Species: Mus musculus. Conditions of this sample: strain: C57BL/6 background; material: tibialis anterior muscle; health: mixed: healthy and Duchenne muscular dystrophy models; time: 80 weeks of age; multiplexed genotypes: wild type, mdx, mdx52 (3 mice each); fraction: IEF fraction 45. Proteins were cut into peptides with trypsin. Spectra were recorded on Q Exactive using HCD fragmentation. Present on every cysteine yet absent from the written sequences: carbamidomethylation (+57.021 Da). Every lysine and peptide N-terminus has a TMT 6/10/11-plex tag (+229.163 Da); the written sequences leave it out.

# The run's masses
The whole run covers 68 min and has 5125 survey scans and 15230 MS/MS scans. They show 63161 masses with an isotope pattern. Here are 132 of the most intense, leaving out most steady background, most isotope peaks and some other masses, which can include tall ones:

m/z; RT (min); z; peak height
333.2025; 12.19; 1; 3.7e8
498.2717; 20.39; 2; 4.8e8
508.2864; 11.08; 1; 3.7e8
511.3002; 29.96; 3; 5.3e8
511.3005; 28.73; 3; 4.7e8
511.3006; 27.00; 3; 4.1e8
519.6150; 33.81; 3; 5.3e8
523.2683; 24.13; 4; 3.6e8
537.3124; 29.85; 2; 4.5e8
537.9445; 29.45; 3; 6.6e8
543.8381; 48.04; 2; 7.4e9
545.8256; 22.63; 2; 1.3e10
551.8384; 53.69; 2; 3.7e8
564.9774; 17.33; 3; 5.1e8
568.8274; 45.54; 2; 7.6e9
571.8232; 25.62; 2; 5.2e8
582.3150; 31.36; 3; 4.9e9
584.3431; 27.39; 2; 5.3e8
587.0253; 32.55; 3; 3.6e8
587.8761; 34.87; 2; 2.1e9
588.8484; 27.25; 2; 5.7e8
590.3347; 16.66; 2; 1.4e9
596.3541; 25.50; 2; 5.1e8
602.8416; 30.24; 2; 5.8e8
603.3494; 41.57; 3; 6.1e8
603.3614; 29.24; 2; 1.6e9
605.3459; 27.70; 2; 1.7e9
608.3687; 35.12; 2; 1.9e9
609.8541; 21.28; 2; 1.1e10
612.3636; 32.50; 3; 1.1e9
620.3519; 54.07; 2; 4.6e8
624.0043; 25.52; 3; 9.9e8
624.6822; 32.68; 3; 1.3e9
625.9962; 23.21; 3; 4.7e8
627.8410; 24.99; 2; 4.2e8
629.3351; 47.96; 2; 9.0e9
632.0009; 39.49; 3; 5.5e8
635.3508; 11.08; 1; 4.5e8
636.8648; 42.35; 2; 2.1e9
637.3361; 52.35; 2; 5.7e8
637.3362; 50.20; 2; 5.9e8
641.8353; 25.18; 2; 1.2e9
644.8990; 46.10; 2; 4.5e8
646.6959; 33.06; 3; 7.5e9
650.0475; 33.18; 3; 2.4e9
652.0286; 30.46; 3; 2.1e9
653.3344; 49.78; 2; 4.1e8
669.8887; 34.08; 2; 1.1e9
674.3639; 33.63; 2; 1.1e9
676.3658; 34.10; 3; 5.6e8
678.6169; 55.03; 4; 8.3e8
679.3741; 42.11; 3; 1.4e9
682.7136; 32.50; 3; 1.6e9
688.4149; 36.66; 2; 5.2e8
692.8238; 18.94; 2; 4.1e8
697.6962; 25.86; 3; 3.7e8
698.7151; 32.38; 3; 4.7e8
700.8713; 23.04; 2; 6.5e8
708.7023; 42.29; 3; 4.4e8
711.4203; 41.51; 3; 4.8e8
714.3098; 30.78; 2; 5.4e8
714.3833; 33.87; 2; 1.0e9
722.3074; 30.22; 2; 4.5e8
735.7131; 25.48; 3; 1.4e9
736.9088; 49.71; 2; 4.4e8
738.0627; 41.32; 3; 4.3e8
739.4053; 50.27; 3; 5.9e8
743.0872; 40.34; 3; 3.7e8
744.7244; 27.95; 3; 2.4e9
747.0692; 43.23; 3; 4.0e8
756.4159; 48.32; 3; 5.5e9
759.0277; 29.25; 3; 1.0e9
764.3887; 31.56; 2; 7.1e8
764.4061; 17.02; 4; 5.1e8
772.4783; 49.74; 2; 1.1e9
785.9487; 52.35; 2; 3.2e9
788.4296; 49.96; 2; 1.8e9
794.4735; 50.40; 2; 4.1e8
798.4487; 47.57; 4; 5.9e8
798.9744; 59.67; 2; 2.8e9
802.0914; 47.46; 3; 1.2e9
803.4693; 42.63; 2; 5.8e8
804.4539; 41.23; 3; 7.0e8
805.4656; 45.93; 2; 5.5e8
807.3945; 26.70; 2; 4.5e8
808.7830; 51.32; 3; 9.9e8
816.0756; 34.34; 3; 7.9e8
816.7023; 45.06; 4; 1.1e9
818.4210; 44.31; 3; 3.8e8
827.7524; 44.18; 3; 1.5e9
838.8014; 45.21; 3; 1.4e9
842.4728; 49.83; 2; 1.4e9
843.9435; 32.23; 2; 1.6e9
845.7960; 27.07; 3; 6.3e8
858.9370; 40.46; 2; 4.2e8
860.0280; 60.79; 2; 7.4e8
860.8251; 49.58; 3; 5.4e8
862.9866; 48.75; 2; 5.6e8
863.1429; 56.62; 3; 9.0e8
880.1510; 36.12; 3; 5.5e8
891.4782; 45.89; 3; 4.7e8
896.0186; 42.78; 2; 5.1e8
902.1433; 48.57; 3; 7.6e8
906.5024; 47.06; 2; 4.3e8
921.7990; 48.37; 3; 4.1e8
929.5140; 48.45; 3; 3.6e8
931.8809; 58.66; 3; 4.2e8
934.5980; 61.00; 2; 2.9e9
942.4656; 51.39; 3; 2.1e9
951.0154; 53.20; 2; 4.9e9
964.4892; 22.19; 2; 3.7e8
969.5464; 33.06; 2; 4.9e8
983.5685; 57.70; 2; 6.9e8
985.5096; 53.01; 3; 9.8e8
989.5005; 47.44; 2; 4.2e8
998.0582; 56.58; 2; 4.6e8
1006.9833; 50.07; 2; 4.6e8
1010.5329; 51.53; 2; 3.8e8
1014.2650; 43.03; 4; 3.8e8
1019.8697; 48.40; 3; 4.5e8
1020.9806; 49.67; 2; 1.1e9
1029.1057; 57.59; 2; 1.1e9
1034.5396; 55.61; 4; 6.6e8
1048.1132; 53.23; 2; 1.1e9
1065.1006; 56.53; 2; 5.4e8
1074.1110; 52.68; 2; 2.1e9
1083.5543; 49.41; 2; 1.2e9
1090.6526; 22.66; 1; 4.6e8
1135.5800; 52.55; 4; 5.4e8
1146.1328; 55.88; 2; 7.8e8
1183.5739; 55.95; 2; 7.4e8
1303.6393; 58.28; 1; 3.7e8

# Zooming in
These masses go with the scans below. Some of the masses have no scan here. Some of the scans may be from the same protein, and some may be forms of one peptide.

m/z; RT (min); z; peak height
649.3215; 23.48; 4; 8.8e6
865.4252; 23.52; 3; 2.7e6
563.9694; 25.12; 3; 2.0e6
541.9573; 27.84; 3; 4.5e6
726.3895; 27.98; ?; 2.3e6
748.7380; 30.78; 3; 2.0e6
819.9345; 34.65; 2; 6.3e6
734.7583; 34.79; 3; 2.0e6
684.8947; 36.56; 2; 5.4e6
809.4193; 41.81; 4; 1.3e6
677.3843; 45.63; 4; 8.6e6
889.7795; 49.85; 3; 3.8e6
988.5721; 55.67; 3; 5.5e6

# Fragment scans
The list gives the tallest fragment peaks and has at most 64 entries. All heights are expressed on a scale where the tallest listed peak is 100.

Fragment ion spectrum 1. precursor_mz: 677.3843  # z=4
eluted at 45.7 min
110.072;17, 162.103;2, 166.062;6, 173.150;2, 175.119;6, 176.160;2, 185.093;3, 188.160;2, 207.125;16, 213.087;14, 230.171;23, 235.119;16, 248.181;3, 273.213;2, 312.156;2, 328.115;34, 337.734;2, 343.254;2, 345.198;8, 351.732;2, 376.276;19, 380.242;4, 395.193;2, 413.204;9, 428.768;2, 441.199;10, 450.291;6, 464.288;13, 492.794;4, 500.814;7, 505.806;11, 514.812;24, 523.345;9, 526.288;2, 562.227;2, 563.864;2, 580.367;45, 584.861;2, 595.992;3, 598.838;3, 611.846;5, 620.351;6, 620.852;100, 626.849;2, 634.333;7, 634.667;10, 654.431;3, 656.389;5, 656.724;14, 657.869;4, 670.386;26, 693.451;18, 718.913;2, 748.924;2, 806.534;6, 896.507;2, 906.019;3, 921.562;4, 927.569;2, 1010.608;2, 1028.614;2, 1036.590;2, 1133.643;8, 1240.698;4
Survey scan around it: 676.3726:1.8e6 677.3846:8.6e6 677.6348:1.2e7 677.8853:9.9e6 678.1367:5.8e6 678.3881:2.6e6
Fragment annotation: {"376.276": "y1 +K", "523.345": "y2 +F", "580.367": "y3 +G", "693.451": "y4 +I", "806.534": "y5 +L", "921.562": "y6 +D", "1036.590": "y7 +D", "1133.643": "y8 +P", "345.198": "b1 +D", "351.732": "b2^2 +K", "380.242": "b3^2 +G", "428.768": "b4^2 +P", "927.569": "b5 +A", "464.288": "b5^2", "1028.614": "b6 +T", "514.812": "b6^2", "1240.698": "b8 +PD", "620.852": "b8^2", "670.386": "b9^2 +V", "718.913": "b10^2 +P", "595.992": "b13^3 +HPD", "634.333": "b14^3 +D", "626.849": "y9-18^2", "1010.608": "b6-18", "505.806": "b6-18^2", "611.846": "b8-18^2", "185.093": "PD-28 internal", "207.125": "PH-28 internal", "213.087": "PD internal", "235.119": "PH internal", "312.156": "PDV internal", "328.115": "PDD internal", "413.204": "TPDV internal", "441.199": "PDDL internal", "562.227": "PHPDD internal", "110.072": "imm H", "230.171": "whole tag", "634.667": "b14^3 13C"}
Proposed peptide: DKGPATPDVPHPDDLIGFK
Posterior probability: 0.99
Source protein: Superkiller complex protein 2 (Skic2, Q6NZR5)

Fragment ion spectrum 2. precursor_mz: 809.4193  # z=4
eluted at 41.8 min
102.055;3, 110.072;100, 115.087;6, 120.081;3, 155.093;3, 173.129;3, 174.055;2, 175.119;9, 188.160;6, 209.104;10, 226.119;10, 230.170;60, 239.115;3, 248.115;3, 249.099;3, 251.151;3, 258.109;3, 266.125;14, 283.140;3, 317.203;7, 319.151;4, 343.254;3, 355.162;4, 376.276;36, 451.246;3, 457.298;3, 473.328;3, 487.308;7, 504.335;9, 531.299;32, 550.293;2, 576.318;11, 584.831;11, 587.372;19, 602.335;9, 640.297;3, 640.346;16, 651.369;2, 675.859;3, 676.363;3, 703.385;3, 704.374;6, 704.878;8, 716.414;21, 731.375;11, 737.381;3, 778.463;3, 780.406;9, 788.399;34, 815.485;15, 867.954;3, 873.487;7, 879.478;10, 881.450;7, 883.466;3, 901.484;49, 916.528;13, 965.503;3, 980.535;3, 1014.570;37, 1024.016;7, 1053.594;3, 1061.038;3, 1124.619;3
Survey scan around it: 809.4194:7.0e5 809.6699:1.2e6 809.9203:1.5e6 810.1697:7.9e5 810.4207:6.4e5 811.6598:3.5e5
Fragment annotation: {"376.276": "y1 +K", "504.335": "y2 +Q", "651.369": "y3 +M(ox)", "780.406": "y4 +E", "879.478": "y5 +V", "980.535": "y6 +T", "737.381": "y11^2", "317.203": "b1 +S", "531.299": "b3 +VD", "602.335": "b4 +A", "731.375": "b5 +E", "788.399": "b6 +G", "901.484": "b7 +L", "1014.570": "b8 +L", "576.318": "b9^2 +H", "640.346": "b10^2 +Q", "675.859": "b11^2 +A", "704.374": "b12^2 +G", "881.450": "b15^2 +PQE", "1024.016": "b18^2 +LGD", "487.308": "y2-17", "587.372": "y3-64", "716.414": "y4-64", "815.485": "y5-64", "916.528": "y6-64", "1053.594": "y7-64", "550.293": "y7-18^2", "1124.619": "y8-64", "883.466": "b7-18", "703.385": "a5", "873.487": "a7", "209.104": "AH internal", "226.119": "PQ internal", "239.115": "HT internal", "251.151": "LH internal", "258.109": "QE internal", "266.125": "HQ internal", "283.140": "GPQ internal", "355.162": "PQE internal", "640.297": "PQELGD internal", "102.055": "imm E", "110.072": "imm H", "230.170": "whole tag", "676.363": "b11^2 13C", "704.878": "b12^2 13C"}
Proposed peptide: SVDAEGLLHQAGPQELGDAHTVEM(ox)QK
Posterior probability: 0.99
Source protein: Pericentrin (Pcnt, P48725)

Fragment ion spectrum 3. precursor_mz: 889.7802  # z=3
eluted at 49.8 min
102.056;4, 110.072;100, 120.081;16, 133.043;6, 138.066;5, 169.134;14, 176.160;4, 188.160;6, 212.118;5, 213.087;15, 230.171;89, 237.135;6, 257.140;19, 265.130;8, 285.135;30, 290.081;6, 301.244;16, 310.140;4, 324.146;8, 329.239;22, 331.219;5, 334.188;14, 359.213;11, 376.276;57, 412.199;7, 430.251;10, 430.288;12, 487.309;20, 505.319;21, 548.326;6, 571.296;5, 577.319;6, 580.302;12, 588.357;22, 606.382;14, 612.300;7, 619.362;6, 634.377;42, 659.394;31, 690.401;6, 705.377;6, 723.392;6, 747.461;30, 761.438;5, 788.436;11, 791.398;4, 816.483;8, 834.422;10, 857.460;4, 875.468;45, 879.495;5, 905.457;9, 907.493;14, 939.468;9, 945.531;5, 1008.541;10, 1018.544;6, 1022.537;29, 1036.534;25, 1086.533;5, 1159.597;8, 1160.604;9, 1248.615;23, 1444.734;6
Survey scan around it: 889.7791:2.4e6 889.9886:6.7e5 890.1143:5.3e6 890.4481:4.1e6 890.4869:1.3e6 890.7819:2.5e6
Fragment annotation: {"376.276": "y1 +K", "505.319": "y2 +E", "723.392": "y4 +AM(ox)", "939.468": "y6 +SE", "1086.533": "y7 +F", "612.300": "y8^2 +H", "329.239": "b1 +V", "430.288": "b2 +T", "487.309": "b3 +G", "634.377": "b4 +F", "747.461": "b5 +L", "907.493": "b6 +C", "1036.534": "b7 +E", "1248.615": "b9 +PD", "1444.734": "b11 +PV", "791.398": "b12^2 +H", "588.357": "y3-64", "659.394": "y4-64", "705.377": "y4-18", "788.436": "y5-64", "834.422": "y5-18", "875.468": "y6-64", "1022.537": "y7-64", "1159.597": "y8-64", "580.302": "y8-64^2", "301.244": "a1", "606.382": "a4", "879.495": "a6", "1008.541": "a7", "213.087": "PD internal", "237.135": "VH internal", "257.140": "HF-28 internal", "285.135": "HF internal", "290.081": "CE internal", "310.140": "PDP internal", "334.188": "PVH internal", "102.056": "imm E", "110.072": "imm H", "120.081": "imm F", "133.043": "imm C(cam)", "230.171": "whole tag", "1160.604": "y8-64 13C"}
Proposed peptide: VTGFLCEPDPVHFSEAM(ox)EK
Posterior probability: 0.99
Source protein: Alpha-1,3/1,6-mannosyltransferase ALG2 (Alg2, Q9DBE8)

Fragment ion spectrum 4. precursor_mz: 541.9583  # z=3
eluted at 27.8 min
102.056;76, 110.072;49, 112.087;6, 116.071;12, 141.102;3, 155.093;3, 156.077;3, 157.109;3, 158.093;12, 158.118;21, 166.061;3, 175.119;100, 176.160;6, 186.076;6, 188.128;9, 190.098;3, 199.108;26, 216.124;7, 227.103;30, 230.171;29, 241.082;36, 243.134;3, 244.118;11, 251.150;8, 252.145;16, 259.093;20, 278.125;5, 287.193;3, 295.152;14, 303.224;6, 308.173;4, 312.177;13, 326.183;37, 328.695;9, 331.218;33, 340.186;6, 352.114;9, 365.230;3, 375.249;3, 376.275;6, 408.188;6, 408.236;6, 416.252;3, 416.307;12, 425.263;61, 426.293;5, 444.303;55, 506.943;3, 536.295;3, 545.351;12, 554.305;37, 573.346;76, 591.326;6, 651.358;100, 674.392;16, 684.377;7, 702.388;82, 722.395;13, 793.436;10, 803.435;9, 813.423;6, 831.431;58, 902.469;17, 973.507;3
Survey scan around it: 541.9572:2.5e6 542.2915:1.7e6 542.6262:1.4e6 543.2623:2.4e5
Fragment annotation: {"175.119": "y1 +R", "312.177": "y2 +H", "425.263": "y3 +I", "554.305": "y4 +E", "651.358": "y5 +P", "326.183": "y5^2", "722.395": "y6 +A", "793.436": "y7 +A", "331.218": "b1 +T", "444.303": "b2 +I", "573.346": "b3 +E", "702.388": "b4 +E", "831.431": "b5 +E", "902.469": "b6 +A", "973.507": "b7 +A", "157.109": "y1-18", "158.093": "y1-17", "295.152": "y2-17", "408.236": "y3-17", "536.295": "y4-18", "426.293": "b2-18", "684.377": "b4-18", "813.423": "b5-18", "303.224": "a1", "416.307": "a2", "545.351": "a3", "674.392": "a4", "803.435": "a5", "199.108": "PE-28 internal", "227.103": "PE internal", "241.082": "EE-18 internal", "243.134": "IE internal", "251.150": "IH internal", "259.093": "EE internal", "340.186": "PEI internal", "102.056": "imm E", "110.072": "imm H", "112.087": "imm R-17", "230.171": "whole tag"}
Proposed peptide: TIEEEAAPEIHR
Posterior probability: 0.99
Source protein: Voltage-dependent L-type calcium channel subunit alpha-1S (Cacna1s, Q02789)

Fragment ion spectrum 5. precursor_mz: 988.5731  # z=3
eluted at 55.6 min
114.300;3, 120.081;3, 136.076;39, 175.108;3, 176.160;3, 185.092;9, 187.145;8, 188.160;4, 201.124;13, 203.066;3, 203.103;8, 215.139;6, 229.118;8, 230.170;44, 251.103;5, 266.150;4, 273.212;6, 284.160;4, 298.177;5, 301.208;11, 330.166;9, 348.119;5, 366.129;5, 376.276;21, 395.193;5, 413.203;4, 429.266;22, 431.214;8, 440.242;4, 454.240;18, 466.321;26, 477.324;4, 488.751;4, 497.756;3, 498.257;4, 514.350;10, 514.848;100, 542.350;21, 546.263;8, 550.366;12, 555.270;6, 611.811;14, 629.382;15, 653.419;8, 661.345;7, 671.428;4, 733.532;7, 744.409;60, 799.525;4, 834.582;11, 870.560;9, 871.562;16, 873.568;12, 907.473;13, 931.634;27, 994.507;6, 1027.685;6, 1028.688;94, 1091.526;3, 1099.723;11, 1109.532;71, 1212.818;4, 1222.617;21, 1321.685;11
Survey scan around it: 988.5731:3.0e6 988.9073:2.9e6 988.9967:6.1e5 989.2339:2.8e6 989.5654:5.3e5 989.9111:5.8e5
Fragment annotation: {"376.276": "y1 +K", "733.532": "y2 +K", "834.582": "y3 +T", "931.634": "y4 +P", "466.321": "y4^2", "1028.688": "y5 +P", "514.848": "y5^2", "1099.723": "y6 +A", "550.366": "y6^2", "1212.818": "y7 +L", "301.208": "b1 +A", "429.266": "b2 +Q", "542.350": "b3 +L", "629.382": "b4 +S", "744.409": "b5 +D", "907.473": "b6 +Y", "994.507": "b7 +S", "1109.532": "b8 +D", "1222.617": "b9 +I", "1321.685": "b10 +V", "1091.526": "b8-18", "273.212": "a1", "175.108": "TT-28 internal", "185.092": "TT-18 internal", "187.145": "TL-28 internal", "201.124": "LS internal", "203.066": "SD internal", "203.103": "TT internal", "215.139": "TL internal", "229.118": "DI internal", "251.103": "YS internal", "266.150": "APP internal", "330.166": "TLD internal", "348.119": "SDY-18 internal", "366.129": "SDY internal", "431.214": "TTLD internal", "653.419": "PPTK internal", "136.076": "imm Y", "230.170": "whole tag"}
Proposed peptide: AQLSDYSDIVTTLDLAPPTKK
Posterior probability: 0.99
Source protein: Double-strand-break repair protein rad21 homolog (Rad21, Q61550)

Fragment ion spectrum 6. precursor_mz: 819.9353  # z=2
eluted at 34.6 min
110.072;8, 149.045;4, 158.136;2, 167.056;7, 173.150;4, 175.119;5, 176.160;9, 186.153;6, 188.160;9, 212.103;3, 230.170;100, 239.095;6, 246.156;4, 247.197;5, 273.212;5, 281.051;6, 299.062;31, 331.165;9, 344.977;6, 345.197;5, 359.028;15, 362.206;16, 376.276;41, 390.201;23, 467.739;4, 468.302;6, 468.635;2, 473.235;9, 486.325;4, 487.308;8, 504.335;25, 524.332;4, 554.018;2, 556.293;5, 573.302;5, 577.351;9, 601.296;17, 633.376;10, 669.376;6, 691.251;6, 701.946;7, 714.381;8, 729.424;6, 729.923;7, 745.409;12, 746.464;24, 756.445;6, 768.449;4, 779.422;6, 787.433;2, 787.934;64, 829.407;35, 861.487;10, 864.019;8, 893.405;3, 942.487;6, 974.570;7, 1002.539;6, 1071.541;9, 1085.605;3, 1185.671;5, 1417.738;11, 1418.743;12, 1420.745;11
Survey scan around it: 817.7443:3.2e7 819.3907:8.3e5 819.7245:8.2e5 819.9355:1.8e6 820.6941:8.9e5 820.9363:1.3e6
Fragment annotation: {"376.276": "y1 +K", "504.335": "y2 +Q", "633.376": "y3 +E", "746.464": "y4 +L", "861.487": "y5 +D", "974.570": "y6 +L", "390.201": "b1 +C", "893.405": "b5", "486.325": "y2-18", "487.308": "y2-17", "1085.605": "y7-17", "1185.671": "y8-64", "473.235": "b2-64", "601.296": "b3-64", "714.381": "b4-64", "829.407": "b5-64", "942.487": "b6-64", "1071.541": "b7-64", "362.206": "a1", "787.934": "parent-64^2", "230.170": "whole tag"}
Proposed peptide: CM(ox)QLDLEQK
Posterior probability: 0.99
Source protein: Tripartite motif-containing protein 16 (Trim16, Q99PP9)

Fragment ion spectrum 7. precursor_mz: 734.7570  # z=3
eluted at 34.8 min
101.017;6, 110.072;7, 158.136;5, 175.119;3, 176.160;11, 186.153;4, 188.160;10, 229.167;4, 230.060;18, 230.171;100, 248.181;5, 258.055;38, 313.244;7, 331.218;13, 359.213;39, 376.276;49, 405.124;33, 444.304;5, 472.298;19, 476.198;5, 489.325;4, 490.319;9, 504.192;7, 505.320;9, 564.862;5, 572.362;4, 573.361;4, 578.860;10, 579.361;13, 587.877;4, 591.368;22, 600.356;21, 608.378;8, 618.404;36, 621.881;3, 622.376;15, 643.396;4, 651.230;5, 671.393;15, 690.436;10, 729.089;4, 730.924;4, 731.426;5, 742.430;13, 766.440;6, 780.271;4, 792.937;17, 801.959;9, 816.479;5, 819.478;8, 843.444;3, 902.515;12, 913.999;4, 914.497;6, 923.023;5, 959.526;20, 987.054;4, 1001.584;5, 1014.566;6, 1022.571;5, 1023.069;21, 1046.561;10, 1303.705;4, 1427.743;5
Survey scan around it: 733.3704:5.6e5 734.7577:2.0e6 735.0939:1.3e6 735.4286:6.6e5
Fragment annotation: {"376.276": "y1 +K", "505.320": "y2 +E", "618.404": "y3 +L", "959.526": "y6 +PED", "1046.561": "y7 +S", "730.924": "y9^2 +GK", "766.440": "y10^2 +A", "801.959": "y11^2 +A", "359.213": "b1 +E", "472.298": "b2 +L", "600.356": "b3 +Q", "671.393": "b4 +A", "742.430": "b5 +A", "578.860": "b7^2 +GK", "622.376": "b8^2 +S", "792.937": "b11^2 +PED", "913.999": "b13^2 +LE", "331.218": "a1", "444.304": "a2", "572.362": "a3", "643.396": "a4", "729.089": "parent-17^3", "573.361": "AGKS internal", "230.171": "whole tag", "579.361": "b7^2 13C", "731.426": "y9^2 13C", "914.497": "b13^2 13C"}
Proposed peptide: ELQAAGKSPEDLEK
Posterior probability: 0.99
Source protein: Glucose-6-phosphate isomerase (Gpi, P06745)

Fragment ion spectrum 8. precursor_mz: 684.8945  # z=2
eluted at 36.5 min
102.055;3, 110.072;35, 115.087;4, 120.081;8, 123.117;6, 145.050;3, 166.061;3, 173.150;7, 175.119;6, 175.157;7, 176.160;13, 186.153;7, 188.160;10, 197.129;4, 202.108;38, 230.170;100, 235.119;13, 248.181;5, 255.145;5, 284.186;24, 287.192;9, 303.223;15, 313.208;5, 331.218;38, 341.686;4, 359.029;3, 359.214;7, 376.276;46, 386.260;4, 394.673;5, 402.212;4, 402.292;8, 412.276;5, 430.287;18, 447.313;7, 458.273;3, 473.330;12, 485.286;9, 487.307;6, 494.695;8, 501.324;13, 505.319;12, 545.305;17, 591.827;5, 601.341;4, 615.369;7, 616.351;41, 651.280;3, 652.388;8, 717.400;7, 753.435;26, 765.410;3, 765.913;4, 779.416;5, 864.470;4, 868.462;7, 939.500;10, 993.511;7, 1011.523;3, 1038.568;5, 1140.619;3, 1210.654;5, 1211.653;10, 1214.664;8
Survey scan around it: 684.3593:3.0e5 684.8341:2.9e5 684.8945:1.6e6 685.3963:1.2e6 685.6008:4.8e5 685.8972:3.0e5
Fragment annotation: {"376.276": "y1 +K", "505.319": "y2 +E", "652.388": "y3 +F", "753.435": "y4 +T", "868.462": "y5 +D", "939.500": "y6 +A", "1038.568": "y7 +V", "331.218": "b1 +T", "430.287": "b2 +V", "501.324": "b3 +A", "616.351": "b4 +D", "717.400": "b5 +T", "864.470": "b6 +F", "993.511": "b7 +E", "487.307": "y2-18", "412.276": "b2-18", "303.223": "a1", "402.292": "a2", "473.330": "a3", "102.055": "imm E", "120.081": "imm F", "230.170": "whole tag"}
Proposed peptide: TVADTFEK
Posterior probability: 0.99
Source protein: Mitochondrial dynamics protein MID51 (Mief1, Q8BGV8)

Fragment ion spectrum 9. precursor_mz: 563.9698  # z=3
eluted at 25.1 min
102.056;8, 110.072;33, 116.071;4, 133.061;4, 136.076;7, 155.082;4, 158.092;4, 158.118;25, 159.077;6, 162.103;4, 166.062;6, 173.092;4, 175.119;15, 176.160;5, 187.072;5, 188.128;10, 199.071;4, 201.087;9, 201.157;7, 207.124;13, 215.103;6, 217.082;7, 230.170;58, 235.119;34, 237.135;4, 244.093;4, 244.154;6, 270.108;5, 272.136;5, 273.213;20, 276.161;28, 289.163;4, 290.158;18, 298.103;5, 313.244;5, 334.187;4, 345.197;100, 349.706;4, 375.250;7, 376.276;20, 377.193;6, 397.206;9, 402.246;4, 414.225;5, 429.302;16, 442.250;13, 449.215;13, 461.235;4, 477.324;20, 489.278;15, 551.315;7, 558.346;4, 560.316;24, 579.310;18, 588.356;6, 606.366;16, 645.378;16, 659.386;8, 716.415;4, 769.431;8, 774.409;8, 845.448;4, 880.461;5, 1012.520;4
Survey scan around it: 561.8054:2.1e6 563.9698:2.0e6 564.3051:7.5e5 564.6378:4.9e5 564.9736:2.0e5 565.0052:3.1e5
Fragment annotation: {"376.276": "y1 +K", "477.324": "y2 +T", "606.366": "y3 +E", "769.431": "y4 +Y", "1012.520": "y6 +DQ", "345.197": "b1 +D", "442.250": "b2 +P", "579.310": "b3 +H", "290.158": "b3^2", "397.206": "b5^2 +VD", "461.235": "b6^2 +Q", "588.356": "y3-18", "880.461": "y5-17", "551.315": "a3", "845.448": "parent^2", "334.187": "PHV internal", "449.215": "PHVD internal", "102.056": "imm E", "110.072": "imm H", "136.076": "imm Y", "230.170": "whole tag"}
Proposed peptide: DPHVDQYETK
Posterior probability: 0.99
Source protein: EH domain-binding protein 1-like protein 1 (Ehbp1l1, Q99MS7)

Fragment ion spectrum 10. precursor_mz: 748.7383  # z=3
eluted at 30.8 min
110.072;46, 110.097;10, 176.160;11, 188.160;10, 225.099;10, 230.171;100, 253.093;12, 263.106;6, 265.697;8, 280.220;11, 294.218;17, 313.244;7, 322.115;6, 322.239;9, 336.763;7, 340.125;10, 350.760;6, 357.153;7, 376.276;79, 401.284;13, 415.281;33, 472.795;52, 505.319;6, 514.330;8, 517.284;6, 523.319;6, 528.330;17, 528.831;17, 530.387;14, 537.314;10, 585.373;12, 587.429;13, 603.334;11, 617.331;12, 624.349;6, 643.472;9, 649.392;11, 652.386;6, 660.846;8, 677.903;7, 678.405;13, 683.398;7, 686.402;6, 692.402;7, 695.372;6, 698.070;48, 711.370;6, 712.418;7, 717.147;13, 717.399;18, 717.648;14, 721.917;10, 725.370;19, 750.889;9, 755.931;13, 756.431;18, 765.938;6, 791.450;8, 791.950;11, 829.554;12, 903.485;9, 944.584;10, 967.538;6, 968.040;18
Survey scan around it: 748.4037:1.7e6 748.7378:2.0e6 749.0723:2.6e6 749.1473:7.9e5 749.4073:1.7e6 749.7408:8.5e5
Fragment annotation: none
Proposed peptide: none found

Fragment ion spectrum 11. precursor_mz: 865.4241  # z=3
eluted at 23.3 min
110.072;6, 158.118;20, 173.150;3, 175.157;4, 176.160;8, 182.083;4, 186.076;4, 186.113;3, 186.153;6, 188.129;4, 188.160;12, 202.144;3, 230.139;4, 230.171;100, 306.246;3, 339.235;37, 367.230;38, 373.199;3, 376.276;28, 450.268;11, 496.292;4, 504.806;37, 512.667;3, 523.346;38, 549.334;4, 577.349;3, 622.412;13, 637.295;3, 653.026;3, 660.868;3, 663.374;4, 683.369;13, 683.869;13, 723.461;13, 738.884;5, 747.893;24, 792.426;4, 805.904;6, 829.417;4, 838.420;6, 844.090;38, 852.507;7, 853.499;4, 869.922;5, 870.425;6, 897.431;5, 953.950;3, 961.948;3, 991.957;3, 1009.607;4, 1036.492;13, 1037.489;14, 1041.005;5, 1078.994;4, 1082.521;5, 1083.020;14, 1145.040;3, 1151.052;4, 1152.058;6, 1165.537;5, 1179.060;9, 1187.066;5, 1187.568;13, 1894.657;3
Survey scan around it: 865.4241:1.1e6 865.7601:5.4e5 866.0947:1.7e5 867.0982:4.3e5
Fragment annotation: {"376.276": "y1 +K", "523.346": "y2 +F", "622.412": "y3 +V", "723.461": "y4 +T", "852.507": "y5 +E", "504.806": "y6^2 +R", "683.369": "y9^2 +NQD", "747.893": "y10^2 +E", "869.922": "y12^2 +ED", "1041.005": "y15^2 +VNE", "367.230": "b1 +H", "496.292": "y6-17^2", "738.884": "y10-18^2", "450.268": "b2-64", "549.334": "b3-64", "663.374": "b4-64", "792.426": "b5-64", "1036.492": "b7-64", "1165.537": "b8-64", "339.235": "a1", "844.090": "parent-64^3", "110.072": "imm H", "230.171": "whole tag", "683.869": "y9^2 13C", "870.425": "y12^2 13C", "1037.489": "b7-64 13C"}
Proposed peptide: HM(ox)VNEEDENQDRETVFK
Posterior probability: 0.99
Source protein: Nexilin (Nexn, Q7TPW1)

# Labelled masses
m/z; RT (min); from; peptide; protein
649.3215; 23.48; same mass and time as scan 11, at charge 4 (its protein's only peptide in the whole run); HM(ox)VNEEDENQDRETVFK; Nexn (rests on one peptide)
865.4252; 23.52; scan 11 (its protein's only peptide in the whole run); HM(ox)VNEEDENQDRETVFK; Nexn (rests on one peptide)
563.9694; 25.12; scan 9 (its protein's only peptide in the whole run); DPHVDQYETK; Ehbp1l1 (rests on one peptide)
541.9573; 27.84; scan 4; TIEEEAAPEIHR; Cacna1s
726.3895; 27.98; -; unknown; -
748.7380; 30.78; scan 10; unknown; -
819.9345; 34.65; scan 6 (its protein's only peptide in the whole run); CM(ox)QLDLEQK; Trim16 (rests on one peptide)
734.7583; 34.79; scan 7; ELQAAGKSPEDLEK; Gpi
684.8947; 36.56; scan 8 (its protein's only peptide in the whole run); TVADTFEK; Mief1 (rests on one peptide)
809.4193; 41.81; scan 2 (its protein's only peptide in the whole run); SVDAEGLLHQAGPQELGDAHTVEM(ox)QK; Pcnt (rests on one peptide)
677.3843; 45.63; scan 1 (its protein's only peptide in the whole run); DKGPATPDVPHPDDLIGFK; Skic2 (rests on one peptide)
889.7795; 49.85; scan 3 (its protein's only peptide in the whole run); VTGFLCEPDPVHFSEAM(ox)EK; Alg2 (rests on one peptide)
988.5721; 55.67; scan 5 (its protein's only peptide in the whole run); AQLSDYSDIVTTLDLAPPTKK; Rad21 (rests on one peptide)